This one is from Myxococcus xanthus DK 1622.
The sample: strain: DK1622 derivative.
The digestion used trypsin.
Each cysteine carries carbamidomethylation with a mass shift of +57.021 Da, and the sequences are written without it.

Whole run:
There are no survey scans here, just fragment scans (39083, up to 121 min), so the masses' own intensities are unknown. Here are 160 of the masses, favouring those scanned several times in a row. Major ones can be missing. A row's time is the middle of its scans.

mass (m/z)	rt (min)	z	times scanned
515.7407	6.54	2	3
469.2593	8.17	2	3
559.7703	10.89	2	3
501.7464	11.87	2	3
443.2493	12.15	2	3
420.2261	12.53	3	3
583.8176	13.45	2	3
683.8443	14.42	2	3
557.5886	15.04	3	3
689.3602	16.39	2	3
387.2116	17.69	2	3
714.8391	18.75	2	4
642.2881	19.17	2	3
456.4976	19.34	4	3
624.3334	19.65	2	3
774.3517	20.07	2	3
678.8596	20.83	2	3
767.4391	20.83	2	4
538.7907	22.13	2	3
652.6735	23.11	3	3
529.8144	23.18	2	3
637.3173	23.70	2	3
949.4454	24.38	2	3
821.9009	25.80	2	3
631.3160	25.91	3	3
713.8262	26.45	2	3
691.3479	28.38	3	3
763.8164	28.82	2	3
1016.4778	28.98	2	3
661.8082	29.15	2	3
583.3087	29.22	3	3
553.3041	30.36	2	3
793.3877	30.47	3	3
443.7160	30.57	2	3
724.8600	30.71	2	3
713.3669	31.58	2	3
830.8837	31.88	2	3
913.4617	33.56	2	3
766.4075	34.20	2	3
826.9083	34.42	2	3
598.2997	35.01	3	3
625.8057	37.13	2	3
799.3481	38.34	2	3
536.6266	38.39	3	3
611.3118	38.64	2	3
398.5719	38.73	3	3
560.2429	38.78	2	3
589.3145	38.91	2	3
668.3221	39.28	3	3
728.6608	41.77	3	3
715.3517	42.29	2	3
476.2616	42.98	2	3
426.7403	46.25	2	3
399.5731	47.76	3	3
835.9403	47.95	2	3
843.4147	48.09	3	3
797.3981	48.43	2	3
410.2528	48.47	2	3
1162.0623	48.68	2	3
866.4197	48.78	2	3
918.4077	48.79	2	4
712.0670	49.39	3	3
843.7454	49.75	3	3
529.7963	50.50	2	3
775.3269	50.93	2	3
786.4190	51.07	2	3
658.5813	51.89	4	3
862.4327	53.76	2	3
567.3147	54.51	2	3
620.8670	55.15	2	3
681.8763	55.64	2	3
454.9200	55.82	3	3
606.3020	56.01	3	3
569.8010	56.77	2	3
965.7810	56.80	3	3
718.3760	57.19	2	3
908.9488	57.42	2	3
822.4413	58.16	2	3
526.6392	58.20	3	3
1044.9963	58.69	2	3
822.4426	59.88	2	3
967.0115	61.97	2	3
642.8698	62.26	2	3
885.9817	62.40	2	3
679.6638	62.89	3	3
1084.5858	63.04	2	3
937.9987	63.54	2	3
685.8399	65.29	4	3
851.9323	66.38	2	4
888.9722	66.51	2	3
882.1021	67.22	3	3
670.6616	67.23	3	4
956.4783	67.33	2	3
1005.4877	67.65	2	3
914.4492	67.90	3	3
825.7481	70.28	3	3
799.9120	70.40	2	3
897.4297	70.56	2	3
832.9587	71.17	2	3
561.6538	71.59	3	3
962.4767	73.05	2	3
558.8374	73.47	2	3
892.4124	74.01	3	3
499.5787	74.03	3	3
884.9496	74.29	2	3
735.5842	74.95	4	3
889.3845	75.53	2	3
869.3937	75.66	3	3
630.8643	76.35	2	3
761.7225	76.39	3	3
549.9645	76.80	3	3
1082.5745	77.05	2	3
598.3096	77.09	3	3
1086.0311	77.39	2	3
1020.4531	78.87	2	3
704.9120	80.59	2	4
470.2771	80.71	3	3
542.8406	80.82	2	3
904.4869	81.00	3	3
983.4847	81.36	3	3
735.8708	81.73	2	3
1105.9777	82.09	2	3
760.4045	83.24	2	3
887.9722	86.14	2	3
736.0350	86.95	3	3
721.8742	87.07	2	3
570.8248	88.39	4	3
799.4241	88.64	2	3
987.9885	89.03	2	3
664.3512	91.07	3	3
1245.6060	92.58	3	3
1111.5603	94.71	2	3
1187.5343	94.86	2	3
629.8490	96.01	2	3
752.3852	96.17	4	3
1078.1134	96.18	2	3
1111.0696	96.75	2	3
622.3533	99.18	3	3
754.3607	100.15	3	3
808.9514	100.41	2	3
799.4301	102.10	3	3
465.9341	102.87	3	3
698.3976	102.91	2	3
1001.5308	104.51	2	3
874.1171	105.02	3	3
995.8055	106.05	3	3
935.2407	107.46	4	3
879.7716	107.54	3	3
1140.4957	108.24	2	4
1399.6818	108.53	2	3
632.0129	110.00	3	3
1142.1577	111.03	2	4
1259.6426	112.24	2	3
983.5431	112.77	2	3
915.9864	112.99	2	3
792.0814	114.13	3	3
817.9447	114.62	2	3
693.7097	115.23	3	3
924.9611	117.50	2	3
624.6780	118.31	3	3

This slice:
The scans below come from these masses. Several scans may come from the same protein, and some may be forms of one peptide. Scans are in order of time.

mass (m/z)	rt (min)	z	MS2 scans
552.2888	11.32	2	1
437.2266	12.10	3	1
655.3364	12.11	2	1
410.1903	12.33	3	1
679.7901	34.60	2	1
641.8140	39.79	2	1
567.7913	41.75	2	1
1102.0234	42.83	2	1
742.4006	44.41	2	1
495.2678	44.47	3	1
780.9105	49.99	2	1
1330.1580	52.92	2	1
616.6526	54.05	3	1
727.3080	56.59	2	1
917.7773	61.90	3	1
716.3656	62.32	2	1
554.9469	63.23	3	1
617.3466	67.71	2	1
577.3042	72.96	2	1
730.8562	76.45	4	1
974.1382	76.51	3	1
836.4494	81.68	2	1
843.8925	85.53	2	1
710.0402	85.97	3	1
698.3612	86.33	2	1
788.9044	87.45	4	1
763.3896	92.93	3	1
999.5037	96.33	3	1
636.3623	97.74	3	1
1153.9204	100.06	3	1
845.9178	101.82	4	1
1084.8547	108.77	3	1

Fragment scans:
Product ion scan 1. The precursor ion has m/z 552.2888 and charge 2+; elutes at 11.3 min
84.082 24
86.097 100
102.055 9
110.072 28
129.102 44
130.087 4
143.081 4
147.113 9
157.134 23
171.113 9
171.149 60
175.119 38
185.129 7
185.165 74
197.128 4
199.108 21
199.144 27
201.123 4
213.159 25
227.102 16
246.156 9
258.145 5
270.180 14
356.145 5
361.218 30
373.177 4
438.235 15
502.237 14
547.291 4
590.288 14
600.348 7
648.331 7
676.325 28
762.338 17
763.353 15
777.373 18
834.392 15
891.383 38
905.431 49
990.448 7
Peak labels: {"175.12": "y1", "676.33": "y6", "763.35": "y7", "834.39": "y8", "905.43": "y9", "199.14": "b2", "270.18": "b3", "373.18": "y3-H2O", "171.15": "a2", "102.06": "Imm-E"}
Hits:
1) VVAASPTSSER (99%)

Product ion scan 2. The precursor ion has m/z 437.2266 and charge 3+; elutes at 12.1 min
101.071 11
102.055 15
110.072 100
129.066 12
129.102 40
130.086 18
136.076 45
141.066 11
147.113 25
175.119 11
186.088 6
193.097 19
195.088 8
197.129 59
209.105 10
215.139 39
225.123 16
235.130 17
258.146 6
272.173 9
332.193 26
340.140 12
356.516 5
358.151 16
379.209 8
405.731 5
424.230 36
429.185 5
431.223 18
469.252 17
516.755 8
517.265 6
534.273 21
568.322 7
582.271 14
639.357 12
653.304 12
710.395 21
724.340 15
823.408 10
Peak labels: {"147.11": "y1", "332.19": "y3", "469.25": "y4", "235.13": "y4^2+", "568.32": "y5", "639.36": "y6", "710.40": "y7", "424.23": "y8^2+", "534.27": "y10^2+", "356.52": "y10^3+", "129.10": "y1-H2O", "130.09": "y1-NH3", "258.15": "y2-NH3", "225.12": "b2-H2O", "582.27": "b5-H2O", "653.30": "b6-H2O", "724.34": "b7-H2O", "823.41": "b8-H2O", "102.06": "a1", "215.14": "a2", "431.22": "prec-H2O^3+", "186.09": "internal-GQ", "195.09": "internal-HG", "209.11": "internal-HA", "358.15": "internal-GYH", "379.21": "internal-HAAV", "429.19": "internal-GYHA", "101.07": "Imm-Q", "110.07": "Imm-H", "136.08": "Imm-Y"}
Hits:
1) ELGYHAAVHGQK (99%)

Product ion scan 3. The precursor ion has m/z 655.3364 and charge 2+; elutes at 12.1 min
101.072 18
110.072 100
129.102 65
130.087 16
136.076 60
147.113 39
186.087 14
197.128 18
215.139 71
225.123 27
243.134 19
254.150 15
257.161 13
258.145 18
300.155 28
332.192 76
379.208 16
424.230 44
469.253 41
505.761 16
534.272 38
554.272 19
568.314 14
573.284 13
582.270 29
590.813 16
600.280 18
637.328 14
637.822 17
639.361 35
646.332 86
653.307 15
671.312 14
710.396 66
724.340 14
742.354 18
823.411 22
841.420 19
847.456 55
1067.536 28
The same neutral mass as scan 2, in a different charge state and at about the same time. Shared peaks include that scan's y1, y3, y4, y5, y6, y7, y8^2+ and y10^2+.
Peak labels: {"147.11": "y1", "332.19": "y3", "469.25": "y4", "568.31": "y5", "639.36": "y6", "710.40": "y7", "847.46": "y8", "424.23": "y8^2+", "505.76": "y9^2+", "1067.54": "y10", "534.27": "y10^2+", "590.81": "y11^2+", "243.13": "b2", "300.16": "b3", "600.28": "b5", "671.31": "b6", "742.35": "b7", "841.42": "b8", "129.10": "y1-H2O", "130.09": "y1-NH3", "257.16": "y2-H2O", "258.15": "y2-NH3", "225.12": "b2-H2O", "582.27": "b5-H2O", "653.31": "b6-H2O", "724.34": "b7-H2O", "823.41": "b8-H2O", "573.28": "b11-H2O^2+", "215.14": "a2", "646.33": "prec-H2O^2+", "186.09": "internal-GQ", "379.21": "internal-HAAV", "101.07": "Imm-Q", "110.07": "Imm-H", "136.08": "Imm-Y"}
Hits:
1) ELGYHAAVHGQK (99%)

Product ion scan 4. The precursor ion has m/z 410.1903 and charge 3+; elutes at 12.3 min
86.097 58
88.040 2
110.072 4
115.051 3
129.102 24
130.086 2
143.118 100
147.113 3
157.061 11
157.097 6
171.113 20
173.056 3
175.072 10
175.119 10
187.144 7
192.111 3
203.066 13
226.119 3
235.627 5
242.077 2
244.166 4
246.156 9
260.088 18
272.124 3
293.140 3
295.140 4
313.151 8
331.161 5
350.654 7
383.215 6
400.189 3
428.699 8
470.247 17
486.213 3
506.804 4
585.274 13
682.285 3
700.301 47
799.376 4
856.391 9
Peak labels: {"175.12": "y1", "246.16": "y2", "383.22": "y3", "192.11": "y3^2+", "470.25": "y4", "235.63": "y4^2+", "585.27": "y5", "293.14": "y5^2+", "700.30": "y6", "350.65": "y6^2+", "799.38": "y7", "400.19": "y7^2+", "856.39": "y8", "428.70": "y8^2+", "486.21": "y9^2+", "171.11": "b2", "682.29": "y6-H2O", "143.12": "a2", "129.10": "internal-GV-CO", "157.10": "internal-GV", "173.06": "internal-DG", "175.07": "internal-SD-CO", "203.07": "internal-SD", "242.08": "internal-SDG-H2O", "260.09": "internal-SDG", "272.12": "internal-DGV", "86.10": "Imm-L/I", "88.04": "Imm-D", "110.07": "Imm-H"}
Hits:
1) GLSDGVDDSHAR (99%)

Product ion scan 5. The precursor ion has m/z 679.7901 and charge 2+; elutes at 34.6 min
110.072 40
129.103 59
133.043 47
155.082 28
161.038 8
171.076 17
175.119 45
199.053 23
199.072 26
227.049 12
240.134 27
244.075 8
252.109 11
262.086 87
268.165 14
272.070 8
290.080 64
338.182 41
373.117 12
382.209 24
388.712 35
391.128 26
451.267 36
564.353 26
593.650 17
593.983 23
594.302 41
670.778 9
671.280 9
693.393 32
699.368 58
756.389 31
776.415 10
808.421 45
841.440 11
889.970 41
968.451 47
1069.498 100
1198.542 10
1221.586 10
Peak labels: {"175.12": "y1", "338.18": "y2", "451.27": "y3", "564.35": "y4", "693.39": "y5", "808.42": "y6", "968.45": "y7", "1069.50": "y8", "1198.54": "y9", "290.08": "b2", "391.13": "b3", "272.07": "b2-H2O", "373.12": "b3-H2O", "133.04": "a1", "262.09": "a2", "670.78": "prec-H2O^2+", "671.28": "prec-NH3^2+"}
Hits:
1) CETCDEIIYR (99%)

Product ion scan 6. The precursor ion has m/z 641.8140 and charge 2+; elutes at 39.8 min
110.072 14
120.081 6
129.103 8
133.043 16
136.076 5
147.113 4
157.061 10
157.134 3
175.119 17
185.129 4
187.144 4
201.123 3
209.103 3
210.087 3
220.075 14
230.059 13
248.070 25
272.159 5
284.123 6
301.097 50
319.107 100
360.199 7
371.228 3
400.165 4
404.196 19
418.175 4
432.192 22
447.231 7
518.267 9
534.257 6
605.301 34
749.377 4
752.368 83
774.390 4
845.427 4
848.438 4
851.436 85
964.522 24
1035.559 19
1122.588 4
Peak labels: {"175.12": "y1", "360.20": "y4", "447.23": "y5", "518.27": "y6", "605.30": "y7", "752.37": "y8", "851.44": "y9", "964.52": "y10", "1035.56": "y11", "1122.59": "y12", "248.07": "b2", "319.11": "b3", "432.19": "b4", "230.06": "b2-H2O", "301.10": "b3-H2O", "133.04": "a1", "220.08": "a2", "404.20": "a4", "157.13": "internal-AI-CO", "185.13": "internal-AI", "272.16": "internal-SAI", "371.23": "internal-SAIV", "120.08": "Imm-F"}
Hits:
1) CSAIVFSASGGAR (99%)

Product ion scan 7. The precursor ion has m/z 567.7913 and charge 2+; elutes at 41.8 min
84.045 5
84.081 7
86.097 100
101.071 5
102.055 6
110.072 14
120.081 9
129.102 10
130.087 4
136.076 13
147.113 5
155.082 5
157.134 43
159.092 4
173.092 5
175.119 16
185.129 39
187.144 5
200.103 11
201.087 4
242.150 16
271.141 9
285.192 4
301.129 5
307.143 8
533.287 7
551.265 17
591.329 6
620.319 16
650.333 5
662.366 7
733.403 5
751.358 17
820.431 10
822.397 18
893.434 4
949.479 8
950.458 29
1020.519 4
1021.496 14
Peak labels: {"175.12": "y1", "533.29": "y5", "620.32": "y6", "751.36": "y7", "822.40": "y8", "893.43": "y9", "950.46": "y10", "1021.50": "y11", "185.13": "b2", "242.15": "b3", "157.13": "a2", "200.10": "internal-AGA", "271.14": "internal-AGAA", "86.10": "Imm-L/I"}
Hits:
1) IAGAAMSGGLMR (99%)

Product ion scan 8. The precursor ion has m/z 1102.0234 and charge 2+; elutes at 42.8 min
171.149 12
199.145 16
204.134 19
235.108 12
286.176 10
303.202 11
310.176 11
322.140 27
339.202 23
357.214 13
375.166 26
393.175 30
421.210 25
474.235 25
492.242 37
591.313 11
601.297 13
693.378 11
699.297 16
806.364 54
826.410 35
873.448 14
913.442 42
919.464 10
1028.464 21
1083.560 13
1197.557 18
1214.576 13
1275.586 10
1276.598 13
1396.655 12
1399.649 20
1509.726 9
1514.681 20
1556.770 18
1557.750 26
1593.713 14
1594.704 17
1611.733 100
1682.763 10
Peak labels: {"310.18": "y2", "601.30": "y4", "826.41": "y6", "913.44": "y7", "1028.46": "y8", "1214.58": "y10", "1399.65": "y12", "1514.68": "y13", "1611.73": "y14", "806.36": "y14^2+", "1682.76": "y15", "199.15": "b2", "286.18": "b3", "357.21": "b4", "591.31": "b6", "421.21": "y3-NH3", "1197.56": "y10-NH3", "1593.71": "y14-H2O", "1594.70": "y14-NH3", "339.20": "b4-H2O", "171.15": "a2", "235.11": "internal-AY", "322.14": "internal-SAY", "393.18": "internal-SAYA"}
Hits:
1) VVSAYAPN[Deamidated]GQSVDSPQYQYK via the M+1 peak (90%)

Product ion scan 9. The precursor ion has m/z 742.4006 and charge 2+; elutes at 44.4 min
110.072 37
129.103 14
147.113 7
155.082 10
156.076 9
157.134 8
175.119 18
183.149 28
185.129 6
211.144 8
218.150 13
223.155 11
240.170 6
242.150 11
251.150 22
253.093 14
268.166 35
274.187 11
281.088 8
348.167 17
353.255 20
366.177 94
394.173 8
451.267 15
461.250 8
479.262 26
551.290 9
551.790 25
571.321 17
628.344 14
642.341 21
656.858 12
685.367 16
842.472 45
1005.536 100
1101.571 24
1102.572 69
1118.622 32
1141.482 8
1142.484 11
Peak labels: {"175.12": "y1", "571.32": "y5", "842.47": "y8", "1005.54": "y9", "1118.62": "y10", "628.34": "y11^2+", "366.18": "b3", "479.26": "b4", "348.17": "b3-H2O", "461.25": "b4-H2O", "451.27": "a4", "223.16": "internal-HL-CO", "251.15": "internal-HL", "253.09": "internal-DH", "268.17": "internal-APV", "110.07": "Imm-H"}
Hits:
1) IDHLYVTAPVAER (99%)

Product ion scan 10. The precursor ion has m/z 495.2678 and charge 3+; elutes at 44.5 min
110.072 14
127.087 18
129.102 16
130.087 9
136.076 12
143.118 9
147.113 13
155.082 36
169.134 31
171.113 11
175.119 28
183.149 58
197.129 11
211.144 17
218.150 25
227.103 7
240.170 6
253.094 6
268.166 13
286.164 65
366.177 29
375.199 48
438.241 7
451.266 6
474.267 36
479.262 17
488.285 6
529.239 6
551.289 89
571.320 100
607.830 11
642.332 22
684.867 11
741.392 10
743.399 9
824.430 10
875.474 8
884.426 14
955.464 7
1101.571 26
Same neutral mass as scan 9, at another charge and at about the same time. Recurring here: scan 9's b3, b4, y1 and y5.
Peak labels: {"175.12": "y1", "375.20": "y3", "474.27": "y4", "571.32": "y5", "286.16": "y5^2+", "743.40": "y7", "366.18": "b3", "479.26": "b4", "741.39": "b6", "824.43": "b7-H2O", "451.27": "a4", "143.12": "internal-VA-CO", "169.13": "internal-PV-CO", "171.11": "internal-VA", "197.13": "internal-PV", "253.09": "internal-DH", "268.17": "internal-APV", "529.24": "internal-DHLY", "110.07": "Imm-H", "136.08": "Imm-Y"}
Hits:
1) IDHLYVTAPVAER (99%)

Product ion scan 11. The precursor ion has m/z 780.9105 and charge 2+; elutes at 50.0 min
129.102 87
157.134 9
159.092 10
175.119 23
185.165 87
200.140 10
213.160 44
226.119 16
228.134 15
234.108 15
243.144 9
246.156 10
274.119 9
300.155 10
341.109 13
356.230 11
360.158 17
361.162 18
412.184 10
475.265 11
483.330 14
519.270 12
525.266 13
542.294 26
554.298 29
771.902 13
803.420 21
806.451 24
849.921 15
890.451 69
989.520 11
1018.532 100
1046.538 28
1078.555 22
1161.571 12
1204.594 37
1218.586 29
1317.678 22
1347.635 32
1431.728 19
Peak labels: {"175.12": "y1", "475.27": "y5", "806.45": "y8", "1018.53": "y10", "1204.59": "y12", "1317.68": "y13", "1431.73": "y14", "243.14": "b2", "356.23": "b3", "542.29": "b5", "226.12": "b2-NH3", "525.27": "b5-NH3", "771.90": "prec-NH3^2+", "300.16": "internal-LGE"}
Hits:
1) KNLGEPDAFISGVGR via the M+1 peak (99%)

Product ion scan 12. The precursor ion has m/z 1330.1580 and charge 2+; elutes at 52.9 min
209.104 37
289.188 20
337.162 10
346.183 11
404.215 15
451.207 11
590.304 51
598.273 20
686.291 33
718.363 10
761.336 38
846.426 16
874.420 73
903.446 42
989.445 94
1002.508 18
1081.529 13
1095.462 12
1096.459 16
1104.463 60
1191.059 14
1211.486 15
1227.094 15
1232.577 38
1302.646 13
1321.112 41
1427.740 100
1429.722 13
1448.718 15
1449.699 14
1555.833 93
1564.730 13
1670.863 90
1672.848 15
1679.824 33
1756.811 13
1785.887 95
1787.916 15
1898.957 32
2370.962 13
Peak labels: no ion series assigned
Hits: no confident match

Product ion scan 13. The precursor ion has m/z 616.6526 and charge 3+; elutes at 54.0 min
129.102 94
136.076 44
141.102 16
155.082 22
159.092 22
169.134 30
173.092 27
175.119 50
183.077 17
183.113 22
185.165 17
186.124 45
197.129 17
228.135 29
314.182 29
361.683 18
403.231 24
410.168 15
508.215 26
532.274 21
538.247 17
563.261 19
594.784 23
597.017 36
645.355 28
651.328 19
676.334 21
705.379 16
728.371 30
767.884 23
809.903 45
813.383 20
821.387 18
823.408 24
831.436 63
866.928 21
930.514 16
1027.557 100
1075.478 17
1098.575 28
Peak labels: {"403.23": "y3", "532.27": "y4", "645.36": "y5", "831.44": "y6", "930.51": "y7", "1027.56": "y8", "767.88": "y13^2+", "186.12": "b2", "314.18": "b3", "821.39": "b8", "823.41": "y14-NH3^2+", "508.22": "internal-PSDHA", "159.09": "Imm-W"}
Hits:
1) GKQPSDHAPVWLELRD (99%)

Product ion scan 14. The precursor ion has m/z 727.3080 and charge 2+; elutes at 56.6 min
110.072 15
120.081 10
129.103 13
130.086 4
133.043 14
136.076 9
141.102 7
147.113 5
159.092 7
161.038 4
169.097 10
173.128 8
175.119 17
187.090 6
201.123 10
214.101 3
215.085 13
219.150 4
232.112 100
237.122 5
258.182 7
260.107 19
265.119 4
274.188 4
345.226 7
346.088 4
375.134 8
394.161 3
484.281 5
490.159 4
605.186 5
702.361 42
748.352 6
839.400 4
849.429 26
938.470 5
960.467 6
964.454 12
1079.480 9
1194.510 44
Peak labels: {"175.12": "y1", "274.19": "y2", "345.23": "y3", "702.36": "y6", "849.43": "y7", "964.45": "y8", "1079.48": "y9", "1194.51": "y10", "260.11": "b2", "375.13": "b3", "490.16": "b4", "605.19": "b5", "133.04": "a1", "232.11": "a2", "346.09": "internal-DDD", "120.08": "Imm-F"}
Hits:
1) CVDDDFPMEAVR (99%)

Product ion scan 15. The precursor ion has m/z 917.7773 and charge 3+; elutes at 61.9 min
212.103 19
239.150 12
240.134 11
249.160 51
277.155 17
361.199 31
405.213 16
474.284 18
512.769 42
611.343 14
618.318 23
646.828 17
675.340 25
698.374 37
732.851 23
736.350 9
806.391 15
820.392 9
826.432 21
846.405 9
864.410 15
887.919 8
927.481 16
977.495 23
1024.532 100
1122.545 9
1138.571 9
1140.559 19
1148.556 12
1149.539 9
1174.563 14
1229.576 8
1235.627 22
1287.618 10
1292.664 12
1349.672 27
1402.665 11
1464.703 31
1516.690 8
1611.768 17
Peak labels: no ion series assigned
Hits: unassigned

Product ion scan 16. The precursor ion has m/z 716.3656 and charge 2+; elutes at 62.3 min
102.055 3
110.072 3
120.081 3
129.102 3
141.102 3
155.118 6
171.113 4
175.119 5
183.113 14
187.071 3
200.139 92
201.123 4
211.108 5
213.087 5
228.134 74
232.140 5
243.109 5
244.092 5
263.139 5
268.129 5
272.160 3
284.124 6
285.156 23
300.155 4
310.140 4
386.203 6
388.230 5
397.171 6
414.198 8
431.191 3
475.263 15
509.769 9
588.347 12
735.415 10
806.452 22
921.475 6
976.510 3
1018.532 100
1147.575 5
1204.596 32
Peak labels: {"175.12": "y1", "232.14": "y2", "388.23": "y4", "475.26": "y5", "588.35": "y6", "735.42": "y7", "806.45": "y8", "921.48": "y9", "1018.53": "y10", "509.77": "y10^2+", "1147.58": "y11", "1204.60": "y12", "228.13": "b2", "285.16": "b3", "414.20": "b4", "211.11": "b2-NH3", "268.13": "b3-NH3", "397.17": "b4-NH3", "200.14": "a2", "386.20": "a4", "171.11": "internal-LG", "183.11": "internal-IS-H2O", "187.07": "internal-GE", "201.12": "internal-IS", "213.09": "internal-PD", "284.12": "internal-GEP", "300.16": "internal-LGE", "431.19": "internal-PDAF", "102.06": "Imm-E", "120.08": "Imm-F"}
Hits:
1) NLGEPDAFISGVGR (99%)

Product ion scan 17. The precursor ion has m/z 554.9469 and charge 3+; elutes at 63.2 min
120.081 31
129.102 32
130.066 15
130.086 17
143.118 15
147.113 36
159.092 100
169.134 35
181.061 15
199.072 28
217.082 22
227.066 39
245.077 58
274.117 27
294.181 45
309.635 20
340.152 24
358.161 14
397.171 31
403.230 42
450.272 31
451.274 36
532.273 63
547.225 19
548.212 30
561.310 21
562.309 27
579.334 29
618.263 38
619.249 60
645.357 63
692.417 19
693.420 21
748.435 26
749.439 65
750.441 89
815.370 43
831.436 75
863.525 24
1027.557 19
Compared with scan 13, this peptide measures about 185.12 Da lighter. Recurring here: that scan's y3, y4, y5, y6 and y8.
Peak labels: {"403.23": "y3", "532.27": "y4", "645.36": "y5", "831.44": "y6", "1027.56": "y8", "547.23": "b5-H2O", "548.21": "b5-NH3", "274.12": "b5-H2O^2+", "618.26": "b6-H2O", "619.25": "b6-NH3", "309.64": "b6-H2O^2+", "358.16": "b7-H2O^2+", "815.37": "b8-NH3", "159.09": "Imm-W"}
Hits:
1) QPSDHAPVWLELRD (90%)

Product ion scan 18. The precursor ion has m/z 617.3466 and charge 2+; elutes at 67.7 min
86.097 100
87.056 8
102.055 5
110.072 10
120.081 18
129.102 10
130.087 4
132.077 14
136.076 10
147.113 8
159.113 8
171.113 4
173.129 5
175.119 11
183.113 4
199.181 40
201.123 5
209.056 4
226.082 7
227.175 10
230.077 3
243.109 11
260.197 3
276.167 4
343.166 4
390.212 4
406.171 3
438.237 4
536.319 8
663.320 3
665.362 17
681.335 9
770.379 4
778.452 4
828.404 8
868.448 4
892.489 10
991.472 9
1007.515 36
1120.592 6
Peak labels: {"175.12": "y1", "276.17": "y2", "536.32": "y4", "665.36": "y5", "778.45": "y6", "892.49": "y7", "1007.52": "y8", "1120.59": "y9", "227.18": "b2", "438.24": "b4-H2O", "199.18": "a2", "230.08": "internal-DN", "86.10": "Imm-L/I", "87.06": "Imm-N", "102.06": "Imm-E", "120.08": "Imm-F"}
Hits:
1) IIDNIEFITR (99%)

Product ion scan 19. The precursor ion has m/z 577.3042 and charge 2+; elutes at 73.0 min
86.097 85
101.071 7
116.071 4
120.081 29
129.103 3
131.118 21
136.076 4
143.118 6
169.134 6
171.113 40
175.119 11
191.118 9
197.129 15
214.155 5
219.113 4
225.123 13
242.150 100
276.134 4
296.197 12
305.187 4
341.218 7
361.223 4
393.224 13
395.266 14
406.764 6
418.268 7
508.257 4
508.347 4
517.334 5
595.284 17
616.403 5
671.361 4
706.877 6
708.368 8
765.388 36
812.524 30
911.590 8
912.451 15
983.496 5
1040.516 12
Peak labels: {"175.12": "y1", "393.22": "y3", "508.26": "y4", "595.28": "y5", "708.37": "y6", "765.39": "y7", "912.45": "y8", "983.50": "y9", "1040.52": "y10", "171.11": "b2", "242.15": "b3", "143.12": "a2", "214.16": "a3", "191.12": "internal-AF-CO", "219.11": "internal-AF", "276.13": "internal-GAF", "86.10": "Imm-L/I", "120.08": "Imm-F"}
Hits:
1) LGAFGLSDAFR (99%)
Probably co-isolated: LQVPVVVLTGK (2+), giving b3 341.22, y4 418.27, y5 517.33, y6 616.40, y8 812.52, y9 911.59

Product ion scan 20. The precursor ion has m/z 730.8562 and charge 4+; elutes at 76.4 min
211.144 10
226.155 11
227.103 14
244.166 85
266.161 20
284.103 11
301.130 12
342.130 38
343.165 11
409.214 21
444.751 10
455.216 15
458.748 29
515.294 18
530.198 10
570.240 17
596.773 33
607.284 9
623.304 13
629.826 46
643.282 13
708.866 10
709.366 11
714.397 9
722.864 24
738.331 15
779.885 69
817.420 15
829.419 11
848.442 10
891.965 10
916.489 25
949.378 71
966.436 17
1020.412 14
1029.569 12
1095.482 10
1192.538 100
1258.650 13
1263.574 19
Peak labels: {"244.17": "y2", "623.30": "y5", "738.33": "y6", "966.44": "y8", "1095.48": "y9", "1192.54": "y10", "596.77": "y10^2+", "1263.57": "y11", "266.16": "b2", "607.28": "b5", "817.42": "b7", "409.21": "b7^2+", "916.49": "b8", "458.75": "b8^2+", "1029.57": "b9", "515.29": "b9^2+", "1258.65": "b12", "629.83": "b12^2+", "722.86": "b13^2+", "779.89": "b14^2+", "829.42": "b15^2+", "226.16": "y2-H2O", "211.14": "internal-PL", "227.10": "internal-EP", "301.13": "internal-WN", "342.13": "internal-PDE", "455.22": "internal-DEPL", "570.24": "internal-PEDID"}
Hits:
1) HKPDEPLVLGGDWNVAPEDIDTYDPK (99%)

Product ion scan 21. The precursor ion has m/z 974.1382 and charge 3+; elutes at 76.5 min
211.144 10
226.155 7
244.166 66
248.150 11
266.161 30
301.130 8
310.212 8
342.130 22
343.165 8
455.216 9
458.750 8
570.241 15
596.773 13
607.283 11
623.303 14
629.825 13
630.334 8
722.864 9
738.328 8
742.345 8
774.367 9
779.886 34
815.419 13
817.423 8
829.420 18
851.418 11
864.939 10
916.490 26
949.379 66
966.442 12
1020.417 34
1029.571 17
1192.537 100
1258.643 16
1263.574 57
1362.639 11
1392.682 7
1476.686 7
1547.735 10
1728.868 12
The same neutral mass as scan 20, in a different charge state and at about the same time. Shared peaks include that scan's b15^2+, y2, y5, y6, y8, y10, y10^2+ and y11.
Peak labels: {"244.17": "y2", "623.30": "y5", "738.33": "y6", "851.42": "y7", "966.44": "y8", "1192.54": "y10", "596.77": "y10^2+", "1263.57": "y11", "1362.64": "y12", "1476.69": "y13", "266.16": "b2", "607.28": "b5", "817.42": "b7", "916.49": "b8", "458.75": "b8^2+", "1029.57": "b9", "1258.64": "b12", "629.83": "b12^2+", "722.86": "b13^2+", "779.89": "b14^2+", "829.42": "b15^2+", "1728.87": "b16", "864.94": "b16^2+", "226.16": "y2-H2O", "248.15": "b2-H2O", "211.14": "internal-PL", "301.13": "internal-WN", "310.21": "internal-PLV", "342.13": "internal-PDE", "455.22": "internal-DEPL", "570.24": "internal-PEDID"}
Hits:
1) HKPDEPLVLGGDWNVAPEDIDTYDPK (99%)

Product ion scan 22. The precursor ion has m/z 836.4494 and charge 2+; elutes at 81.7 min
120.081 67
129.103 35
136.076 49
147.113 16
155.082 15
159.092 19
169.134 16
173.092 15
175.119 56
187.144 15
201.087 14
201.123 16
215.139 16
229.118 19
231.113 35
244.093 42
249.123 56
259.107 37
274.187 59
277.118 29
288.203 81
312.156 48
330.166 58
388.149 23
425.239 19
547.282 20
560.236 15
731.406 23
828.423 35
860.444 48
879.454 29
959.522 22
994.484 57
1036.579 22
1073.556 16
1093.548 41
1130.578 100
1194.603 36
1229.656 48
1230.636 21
Peak labels: {"175.12": "y1", "274.19": "y2", "547.28": "y5", "731.41": "y7", "860.44": "y8", "959.52": "y9", "1073.56": "y10", "1130.58": "y11", "1229.66": "y12", "229.12": "b2", "330.17": "b3", "312.16": "b3-H2O", "425.24": "b4-H2O", "201.12": "a2"}
Hits:
1) LDTIVGNVEAISADVR (99%)

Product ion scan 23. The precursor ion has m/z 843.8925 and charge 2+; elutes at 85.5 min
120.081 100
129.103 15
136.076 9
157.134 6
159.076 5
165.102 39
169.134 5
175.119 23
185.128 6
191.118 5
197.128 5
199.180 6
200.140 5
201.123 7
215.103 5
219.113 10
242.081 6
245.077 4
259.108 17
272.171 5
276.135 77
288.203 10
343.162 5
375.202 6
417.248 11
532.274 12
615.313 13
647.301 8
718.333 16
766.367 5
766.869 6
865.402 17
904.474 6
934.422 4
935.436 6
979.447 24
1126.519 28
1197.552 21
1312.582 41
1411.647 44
Peak labels: {"175.12": "y1", "288.20": "y2", "417.25": "y3", "532.27": "y4", "647.30": "y5", "718.33": "y6", "865.40": "y7", "979.45": "y8", "1126.52": "y9", "1197.55": "y10", "1312.58": "y11", "1411.65": "y12", "276.14": "b2", "375.20": "b3", "259.11": "b2-NH3", "191.12": "internal-AF-CO", "215.10": "internal-VD", "219.11": "internal-AF", "245.08": "internal-DE", "343.16": "internal-QVD", "120.08": "Imm-F"}
Hits:
1) FQVDAFNFADDELR (99%)

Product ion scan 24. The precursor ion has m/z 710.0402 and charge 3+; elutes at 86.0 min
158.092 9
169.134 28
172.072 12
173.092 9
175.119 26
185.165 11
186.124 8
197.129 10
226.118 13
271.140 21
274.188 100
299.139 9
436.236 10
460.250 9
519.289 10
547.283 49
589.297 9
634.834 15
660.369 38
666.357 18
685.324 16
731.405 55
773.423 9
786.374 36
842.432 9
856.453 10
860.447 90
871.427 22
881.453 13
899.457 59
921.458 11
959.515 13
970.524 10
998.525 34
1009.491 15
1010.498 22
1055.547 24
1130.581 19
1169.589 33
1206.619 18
Compared with scan 22, this peptide measures about 456.21 Da heavier. Shared peaks include that scan's y1, y2, y5, y7, y8, y9 and y11. Moved by the same mass: scan 22's b2 to 685.32 (b6 here), b3 to 786.37 (b7 here).
Peak labels: {"175.12": "y1", "274.19": "y2", "460.25": "y4", "547.28": "y5", "660.37": "y6", "731.41": "y7", "860.45": "y8", "959.52": "y9", "1130.58": "y11", "685.32": "b6", "786.37": "b7", "899.46": "b8", "998.53": "b9", "1055.55": "b10", "1169.59": "b11", "634.83": "b12^2+", "842.43": "y8-H2O", "881.45": "b8-H2O", "158.09": "a2", "172.07": "internal-GN", "271.14": "internal-VGN"}
Hits:
1) NADRLDTIVGNVEAISADVR (99%)

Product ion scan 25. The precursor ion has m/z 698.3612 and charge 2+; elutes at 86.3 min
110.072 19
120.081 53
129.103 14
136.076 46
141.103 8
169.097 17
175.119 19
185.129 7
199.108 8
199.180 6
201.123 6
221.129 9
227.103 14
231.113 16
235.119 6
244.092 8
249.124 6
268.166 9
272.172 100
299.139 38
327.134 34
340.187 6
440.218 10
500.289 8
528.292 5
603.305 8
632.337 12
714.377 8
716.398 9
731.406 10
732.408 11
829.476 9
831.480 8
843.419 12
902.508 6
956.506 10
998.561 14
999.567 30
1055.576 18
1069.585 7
Peak labels: {"175.12": "y1", "272.17": "y2", "714.38": "y6", "843.42": "y7", "956.51": "y8", "1069.59": "y9", "327.13": "b2", "440.22": "b3", "299.14": "a2", "136.08": "Imm-Y"}
Hits:
1) YYLLELVDDPR (99%)
Probably co-isolated: TAHNVETTLAPELLDELAR (3+), giving y5 603.31, y6 716.40, y7 829.48, y9 1055.58

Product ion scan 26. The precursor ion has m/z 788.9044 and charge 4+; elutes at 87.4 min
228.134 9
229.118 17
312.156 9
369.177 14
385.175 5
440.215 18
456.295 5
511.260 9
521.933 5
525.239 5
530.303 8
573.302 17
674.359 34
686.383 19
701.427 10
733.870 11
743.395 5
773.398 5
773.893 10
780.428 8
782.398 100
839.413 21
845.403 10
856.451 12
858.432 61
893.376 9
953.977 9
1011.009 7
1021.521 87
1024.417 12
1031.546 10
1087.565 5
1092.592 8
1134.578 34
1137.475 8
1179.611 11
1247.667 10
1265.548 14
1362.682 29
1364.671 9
Peak labels: {"530.30": "y5", "674.36": "y7", "1092.59": "y11", "1179.61": "y12", "733.87": "y15^2+", "782.40": "y16^2+", "521.93": "y16^3+", "839.41": "y17^2+", "573.30": "b5", "686.38": "b6", "743.40": "b7", "858.43": "b8", "511.26": "b9^2+", "1134.58": "b10", "1247.67": "b11", "1362.68": "b12", "773.40": "y16-H2O^2+", "773.89": "y16-NH3^2+", "228.13": "internal-LN", "229.12": "internal-LD", "385.18": "internal-PGTE", "440.22": "internal-DLNP"}
Hits:
1) RSESLLGDYLLDLNPGTESAPHLGSGGQIR (99%)

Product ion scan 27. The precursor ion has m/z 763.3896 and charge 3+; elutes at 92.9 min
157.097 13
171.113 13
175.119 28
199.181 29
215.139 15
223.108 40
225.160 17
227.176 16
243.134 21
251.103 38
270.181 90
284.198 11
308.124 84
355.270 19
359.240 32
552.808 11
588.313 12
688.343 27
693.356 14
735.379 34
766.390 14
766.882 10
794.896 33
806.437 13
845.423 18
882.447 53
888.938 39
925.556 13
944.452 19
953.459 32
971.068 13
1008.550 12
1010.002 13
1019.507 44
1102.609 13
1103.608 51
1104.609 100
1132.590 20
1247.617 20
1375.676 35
Peak labels: {"175.12": "y1", "359.24": "y3", "588.31": "y5", "735.38": "y6", "882.45": "y7", "1019.51": "y8", "1132.59": "y9", "1247.62": "y10", "1375.68": "y12", "688.34": "y12^2+", "766.39": "y14^2+", "794.90": "y15^2+", "845.42": "y16^2+", "888.94": "y17^2+", "953.46": "y18^2+", "1010.00": "y19^2+", "157.10": "b2", "270.18": "b3", "944.45": "y18-H2O^2+", "171.11": "internal-GL", "199.18": "internal-LI-CO", "215.14": "internal-IE-CO", "227.18": "internal-LI", "243.13": "internal-IE", "284.20": "internal-GLI"}
Hits:
1) VGLIESTGGVGADLHFFNDALR (90%)

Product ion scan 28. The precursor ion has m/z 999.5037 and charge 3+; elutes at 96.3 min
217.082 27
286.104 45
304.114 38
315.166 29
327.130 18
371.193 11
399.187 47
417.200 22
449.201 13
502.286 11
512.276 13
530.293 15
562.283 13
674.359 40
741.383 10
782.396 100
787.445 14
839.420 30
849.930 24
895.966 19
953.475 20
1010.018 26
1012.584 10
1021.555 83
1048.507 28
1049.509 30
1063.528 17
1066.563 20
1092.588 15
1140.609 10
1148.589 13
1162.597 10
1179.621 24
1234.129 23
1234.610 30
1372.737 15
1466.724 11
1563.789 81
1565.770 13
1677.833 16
Against scan 26, this peptide measures about 156.10 Da lighter. The peaks in common include that scan's y7, y11, y12, y16^2+ and y17^2+. Moved by the same mass: scan 26's b5 to 417.20 (b4 here).
Peak labels: {"674.36": "y7", "787.45": "y8", "1021.56": "y10", "1092.59": "y11", "1179.62": "y12", "1466.72": "y15", "1563.79": "y16", "782.40": "y16^2+", "1677.83": "y17", "839.42": "y17^2+", "895.97": "y18^2+", "953.48": "y19^2+", "1010.02": "y20^2+", "1066.56": "y21^2+", "217.08": "b2", "304.11": "b3", "417.20": "b4", "1162.60": "y12-NH3", "286.10": "b3-H2O", "399.19": "b4-H2O", "512.28": "b5-H2O", "315.17": "internal-LGSG", "449.20": "internal-LGDY"}
Hits:
1) SESLLGDYLLDLNPGTESAPHLGSGGQIR (99%)

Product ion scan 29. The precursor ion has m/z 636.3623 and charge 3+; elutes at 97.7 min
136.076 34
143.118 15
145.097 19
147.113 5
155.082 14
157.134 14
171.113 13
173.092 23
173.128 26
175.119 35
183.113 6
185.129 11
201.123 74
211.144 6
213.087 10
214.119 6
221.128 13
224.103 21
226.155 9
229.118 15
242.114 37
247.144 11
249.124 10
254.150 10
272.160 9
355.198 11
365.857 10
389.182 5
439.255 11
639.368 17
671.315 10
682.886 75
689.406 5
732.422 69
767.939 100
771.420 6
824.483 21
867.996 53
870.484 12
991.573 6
Peak labels: {"175.12": "y1", "689.41": "y6", "639.37": "y12^2+", "682.89": "y13^2+", "732.42": "y14^2+", "767.94": "y15^2+", "824.48": "y16^2+", "868.00": "y17^2+", "173.09": "b2", "155.08": "b2-H2O", "242.11": "b3-H2O", "355.20": "b4-H2O", "145.10": "a2", "143.12": "internal-AV-CO", "157.13": "internal-LA-CO", "171.11": "internal-AV", "173.13": "internal-SL-CO", "183.11": "internal-SL-H2O", "185.13": "internal-LA", "201.12": "internal-SL", "214.12": "internal-AAA", "254.15": "internal-SLA-H2O", "272.16": "internal-SLA", "136.08": "Imm-Y"}
Hits:
1) ATSLAVSYAAAVLSATVRR (90%)

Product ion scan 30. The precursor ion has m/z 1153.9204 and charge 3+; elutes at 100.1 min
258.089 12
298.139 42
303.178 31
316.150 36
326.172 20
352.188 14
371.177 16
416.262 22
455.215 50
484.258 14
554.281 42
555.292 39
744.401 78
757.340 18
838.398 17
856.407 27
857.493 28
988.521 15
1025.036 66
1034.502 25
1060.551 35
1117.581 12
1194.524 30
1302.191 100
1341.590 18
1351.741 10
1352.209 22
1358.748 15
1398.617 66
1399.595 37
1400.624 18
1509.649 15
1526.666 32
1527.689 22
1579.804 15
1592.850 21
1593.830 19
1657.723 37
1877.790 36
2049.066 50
Peak labels: {"303.18": "y3", "744.40": "y8", "857.49": "y9", "988.52": "y10", "1358.75": "y14", "1592.85": "y16", "2049.07": "y21", "1025.04": "y21^2+", "1060.55": "y22^2+", "1302.19": "y26^2+", "757.34": "b7", "856.41": "b8", "838.40": "b8-H2O", "258.09": "internal-PC", "326.17": "internal-PDL", "371.18": "internal-PCL", "455.22": "internal-PDLE", "484.26": "internal-PCLL", "554.28": "internal-PDLEV"}
Hits:
1) SSQPDLEVPCLLAPQGSSPHGSLLMLPSGISAGR via the M+1 peak (90%)

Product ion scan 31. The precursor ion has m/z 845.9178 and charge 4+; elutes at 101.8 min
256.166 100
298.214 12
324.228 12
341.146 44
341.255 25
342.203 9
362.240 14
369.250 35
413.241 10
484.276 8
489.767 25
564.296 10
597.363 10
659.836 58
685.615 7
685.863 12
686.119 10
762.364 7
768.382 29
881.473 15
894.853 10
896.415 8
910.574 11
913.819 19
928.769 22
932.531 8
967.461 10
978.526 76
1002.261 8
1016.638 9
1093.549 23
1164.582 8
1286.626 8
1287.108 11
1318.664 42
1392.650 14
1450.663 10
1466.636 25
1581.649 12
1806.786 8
Peak labels: {"362.24": "y3", "564.30": "y5", "768.38": "y7", "881.47": "y8", "978.53": "y9", "489.77": "y9^2+", "1093.55": "y10", "1318.66": "y12", "659.84": "y12^2+", "896.42": "y23^3+", "1392.65": "y24^2+", "928.77": "y24^3+", "256.17": "b3", "369.25": "b4", "597.36": "b6", "341.26": "a4", "298.21": "internal-ALL", "341.15": "internal-PQD", "342.20": "internal-LLD", "413.24": "internal-ALLD"}
Hits:
1) LAALLDPDSFEEFDKELEPQDPLGFSDSKK (90%)

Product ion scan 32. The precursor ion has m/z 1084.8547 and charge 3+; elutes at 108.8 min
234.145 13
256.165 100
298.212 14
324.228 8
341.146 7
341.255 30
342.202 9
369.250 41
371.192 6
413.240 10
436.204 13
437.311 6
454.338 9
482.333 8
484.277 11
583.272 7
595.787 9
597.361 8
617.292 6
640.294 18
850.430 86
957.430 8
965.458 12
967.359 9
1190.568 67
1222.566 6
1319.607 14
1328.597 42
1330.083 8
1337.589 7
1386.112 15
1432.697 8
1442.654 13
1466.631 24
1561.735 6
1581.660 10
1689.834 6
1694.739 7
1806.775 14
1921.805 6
Against scan 31, the neutral mass is about 128.10 Da lighter. The peaks in common include that scan's b3, b4 and b6. Moved by the same mass: that scan's y3 to 234.15 (y2 here), y5 to 436.20 (y4 here), y7 to 640.29 (y6 here), y9 to 850.43 (y8 here), y10 to 965.46 (y9 here).
Peak labels: {"234.15": "y2", "436.20": "y4", "583.27": "y5", "640.29": "y6", "850.43": "y8", "965.46": "y9", "1190.57": "y11", "595.79": "y11^2+", "1319.61": "y12", "1432.70": "y13", "1561.74": "y14", "1689.83": "y15", "1222.57": "y21^2+", "1328.60": "y23^2+", "1386.11": "y24^2+", "1442.65": "y25^2+", "256.17": "b3", "369.25": "b4", "482.33": "b5", "597.36": "b6", "341.26": "a4", "454.34": "a5", "298.21": "internal-ALL", "341.15": "internal-PQD", "342.20": "internal-LLD", "413.24": "internal-ALLD", "617.29": "internal-PLGFSD"}
Hits:
1) LAALLDPDSFEEFDKELEPQDPLGFSDSK (99%)

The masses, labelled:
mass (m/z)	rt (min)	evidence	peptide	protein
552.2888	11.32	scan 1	VVAASPTSSER	Uncharacterized protein (Q1DE17)
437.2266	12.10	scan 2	ELGYHAAVHGQK	Exodeoxyribonuclease III (A0AAE6G365)
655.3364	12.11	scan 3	ELGYHAAVHGQK	Exodeoxyribonuclease III (A0AAE6G365)
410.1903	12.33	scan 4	GLSDGVDDSHAR	Exodeoxyribonuclease III (A0AAE6G365)
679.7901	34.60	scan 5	CETCDEIIYR	accD
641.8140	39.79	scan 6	CSAIVFSASGGAR	accD
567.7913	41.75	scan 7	IAGAAMSGGLMR	Uncharacterized protein (Q1DFC2)
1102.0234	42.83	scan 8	VVSAYAPN[Deamidated]GQSVDSPQYQYK via the M+1 peak	Exodeoxyribonuclease III (A0AAE6G365)
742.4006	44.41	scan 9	IDHLYVTAPVAER	Exodeoxyribonuclease III (A0AAE6G365)
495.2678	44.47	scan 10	IDHLYVTAPVAER	Exodeoxyribonuclease III (A0AAE6G365)
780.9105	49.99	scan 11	KNLGEPDAFISGVGR via the M+1 peak	accD
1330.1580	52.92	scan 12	unknown	-
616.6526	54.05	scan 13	GKQPSDHAPVWLELRD	Exodeoxyribonuclease III (A0AAE6G365)
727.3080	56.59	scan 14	CVDDDFPMEAVR	Exodeoxyribonuclease III (A0AAE6G365)
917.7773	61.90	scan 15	unknown	-
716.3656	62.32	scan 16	NLGEPDAFISGVGR	accD
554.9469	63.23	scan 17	QPSDHAPVWLELRD	Exodeoxyribonuclease III (A0AAE6G365)
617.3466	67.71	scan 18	IIDNIEFITR	Mce family protein (Q1D618)
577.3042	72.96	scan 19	LGAFGLSDAFR	Exodeoxyribonuclease III (A0AAE6G365)
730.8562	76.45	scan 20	HKPDEPLVLGGDWNVAPEDIDTYDPK	Exodeoxyribonuclease III (A0AAE6G365)
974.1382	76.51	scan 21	HKPDEPLVLGGDWNVAPEDIDTYDPK	Exodeoxyribonuclease III (A0AAE6G365)
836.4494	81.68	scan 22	LDTIVGNVEAISADVR	Mce family protein (Q1D618)
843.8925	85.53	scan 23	FQVDAFNFADDELR	Mce family protein (Q1D618)
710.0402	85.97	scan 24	NADRLDTIVGNVEAISADVR	Mce family protein (Q1D618)
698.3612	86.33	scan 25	YYLLELVDDPR	Mce family protein (Q1D618)
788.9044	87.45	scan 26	RSESLLGDYLLDLNPGTESAPHLGSGGQIR	Mce family protein (Q1D618)
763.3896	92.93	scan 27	VGLIESTGGVGADLHFFNDALR	Mce family protein (Q1D618)
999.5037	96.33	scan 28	SESLLGDYLLDLNPGTESAPHLGSGGQIR	Mce family protein (Q1D618)
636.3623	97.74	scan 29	ATSLAVSYAAAVLSATVRR	Uncharacterized protein (Q1DE17)
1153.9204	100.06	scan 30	SSQPDLEVPCLLAPQGSSPHGSLLMLPSGISAGR via the M+1 peak	Uncharacterized protein (Q1DFC2)
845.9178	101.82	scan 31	LAALLDPDSFEEFDKELEPQDPLGFSDSKK	accD
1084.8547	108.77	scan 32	LAALLDPDSFEEFDKELEPQDPLGFSDSK	accD

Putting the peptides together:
- Scans 1 and 29: 2 peptides of Uncharacterized protein (MXAN_0844, Q1DE17). These scans cover residues 600-618 and 641-651 of its 814 residues.
- Scans 2, 3, 4, 8, 9, 10, 13, 14, 17, 19, 20 and 21: 9 peptides of Exodeoxyribonuclease III (BHS09_25950, A0AAE6G365). These scans cover residues 37-60, 79-90, 101-120, 135-160, 179-189, 216-228 and 241-256 of its 256 residues.
- Scans 5, 6, 11, 16, 31 and 32: 6 peptides of Acetyl-coenzyme A carboxylase carboxyl transferase subunit beta (accD, Q1D8V2). These scans cover residues 32-41, 66-95, 105-119 and 159-171 of its 283 residues.
- Scans 7 and 30: 2 peptides of Uncharacterized protein (MXAN_0377, Q1DFC2). These scans cover residues 77-110 and 149-160 of its 304 residues.
- Scans 18, 22, 23, 24, 25, 26, 27 and 28: 8 peptides of Mce family protein (MXAN_3719, Q1D618). These scans cover residues 98-127, 190-209, 222-231, 348-358 and 405-440 of its 509 residues.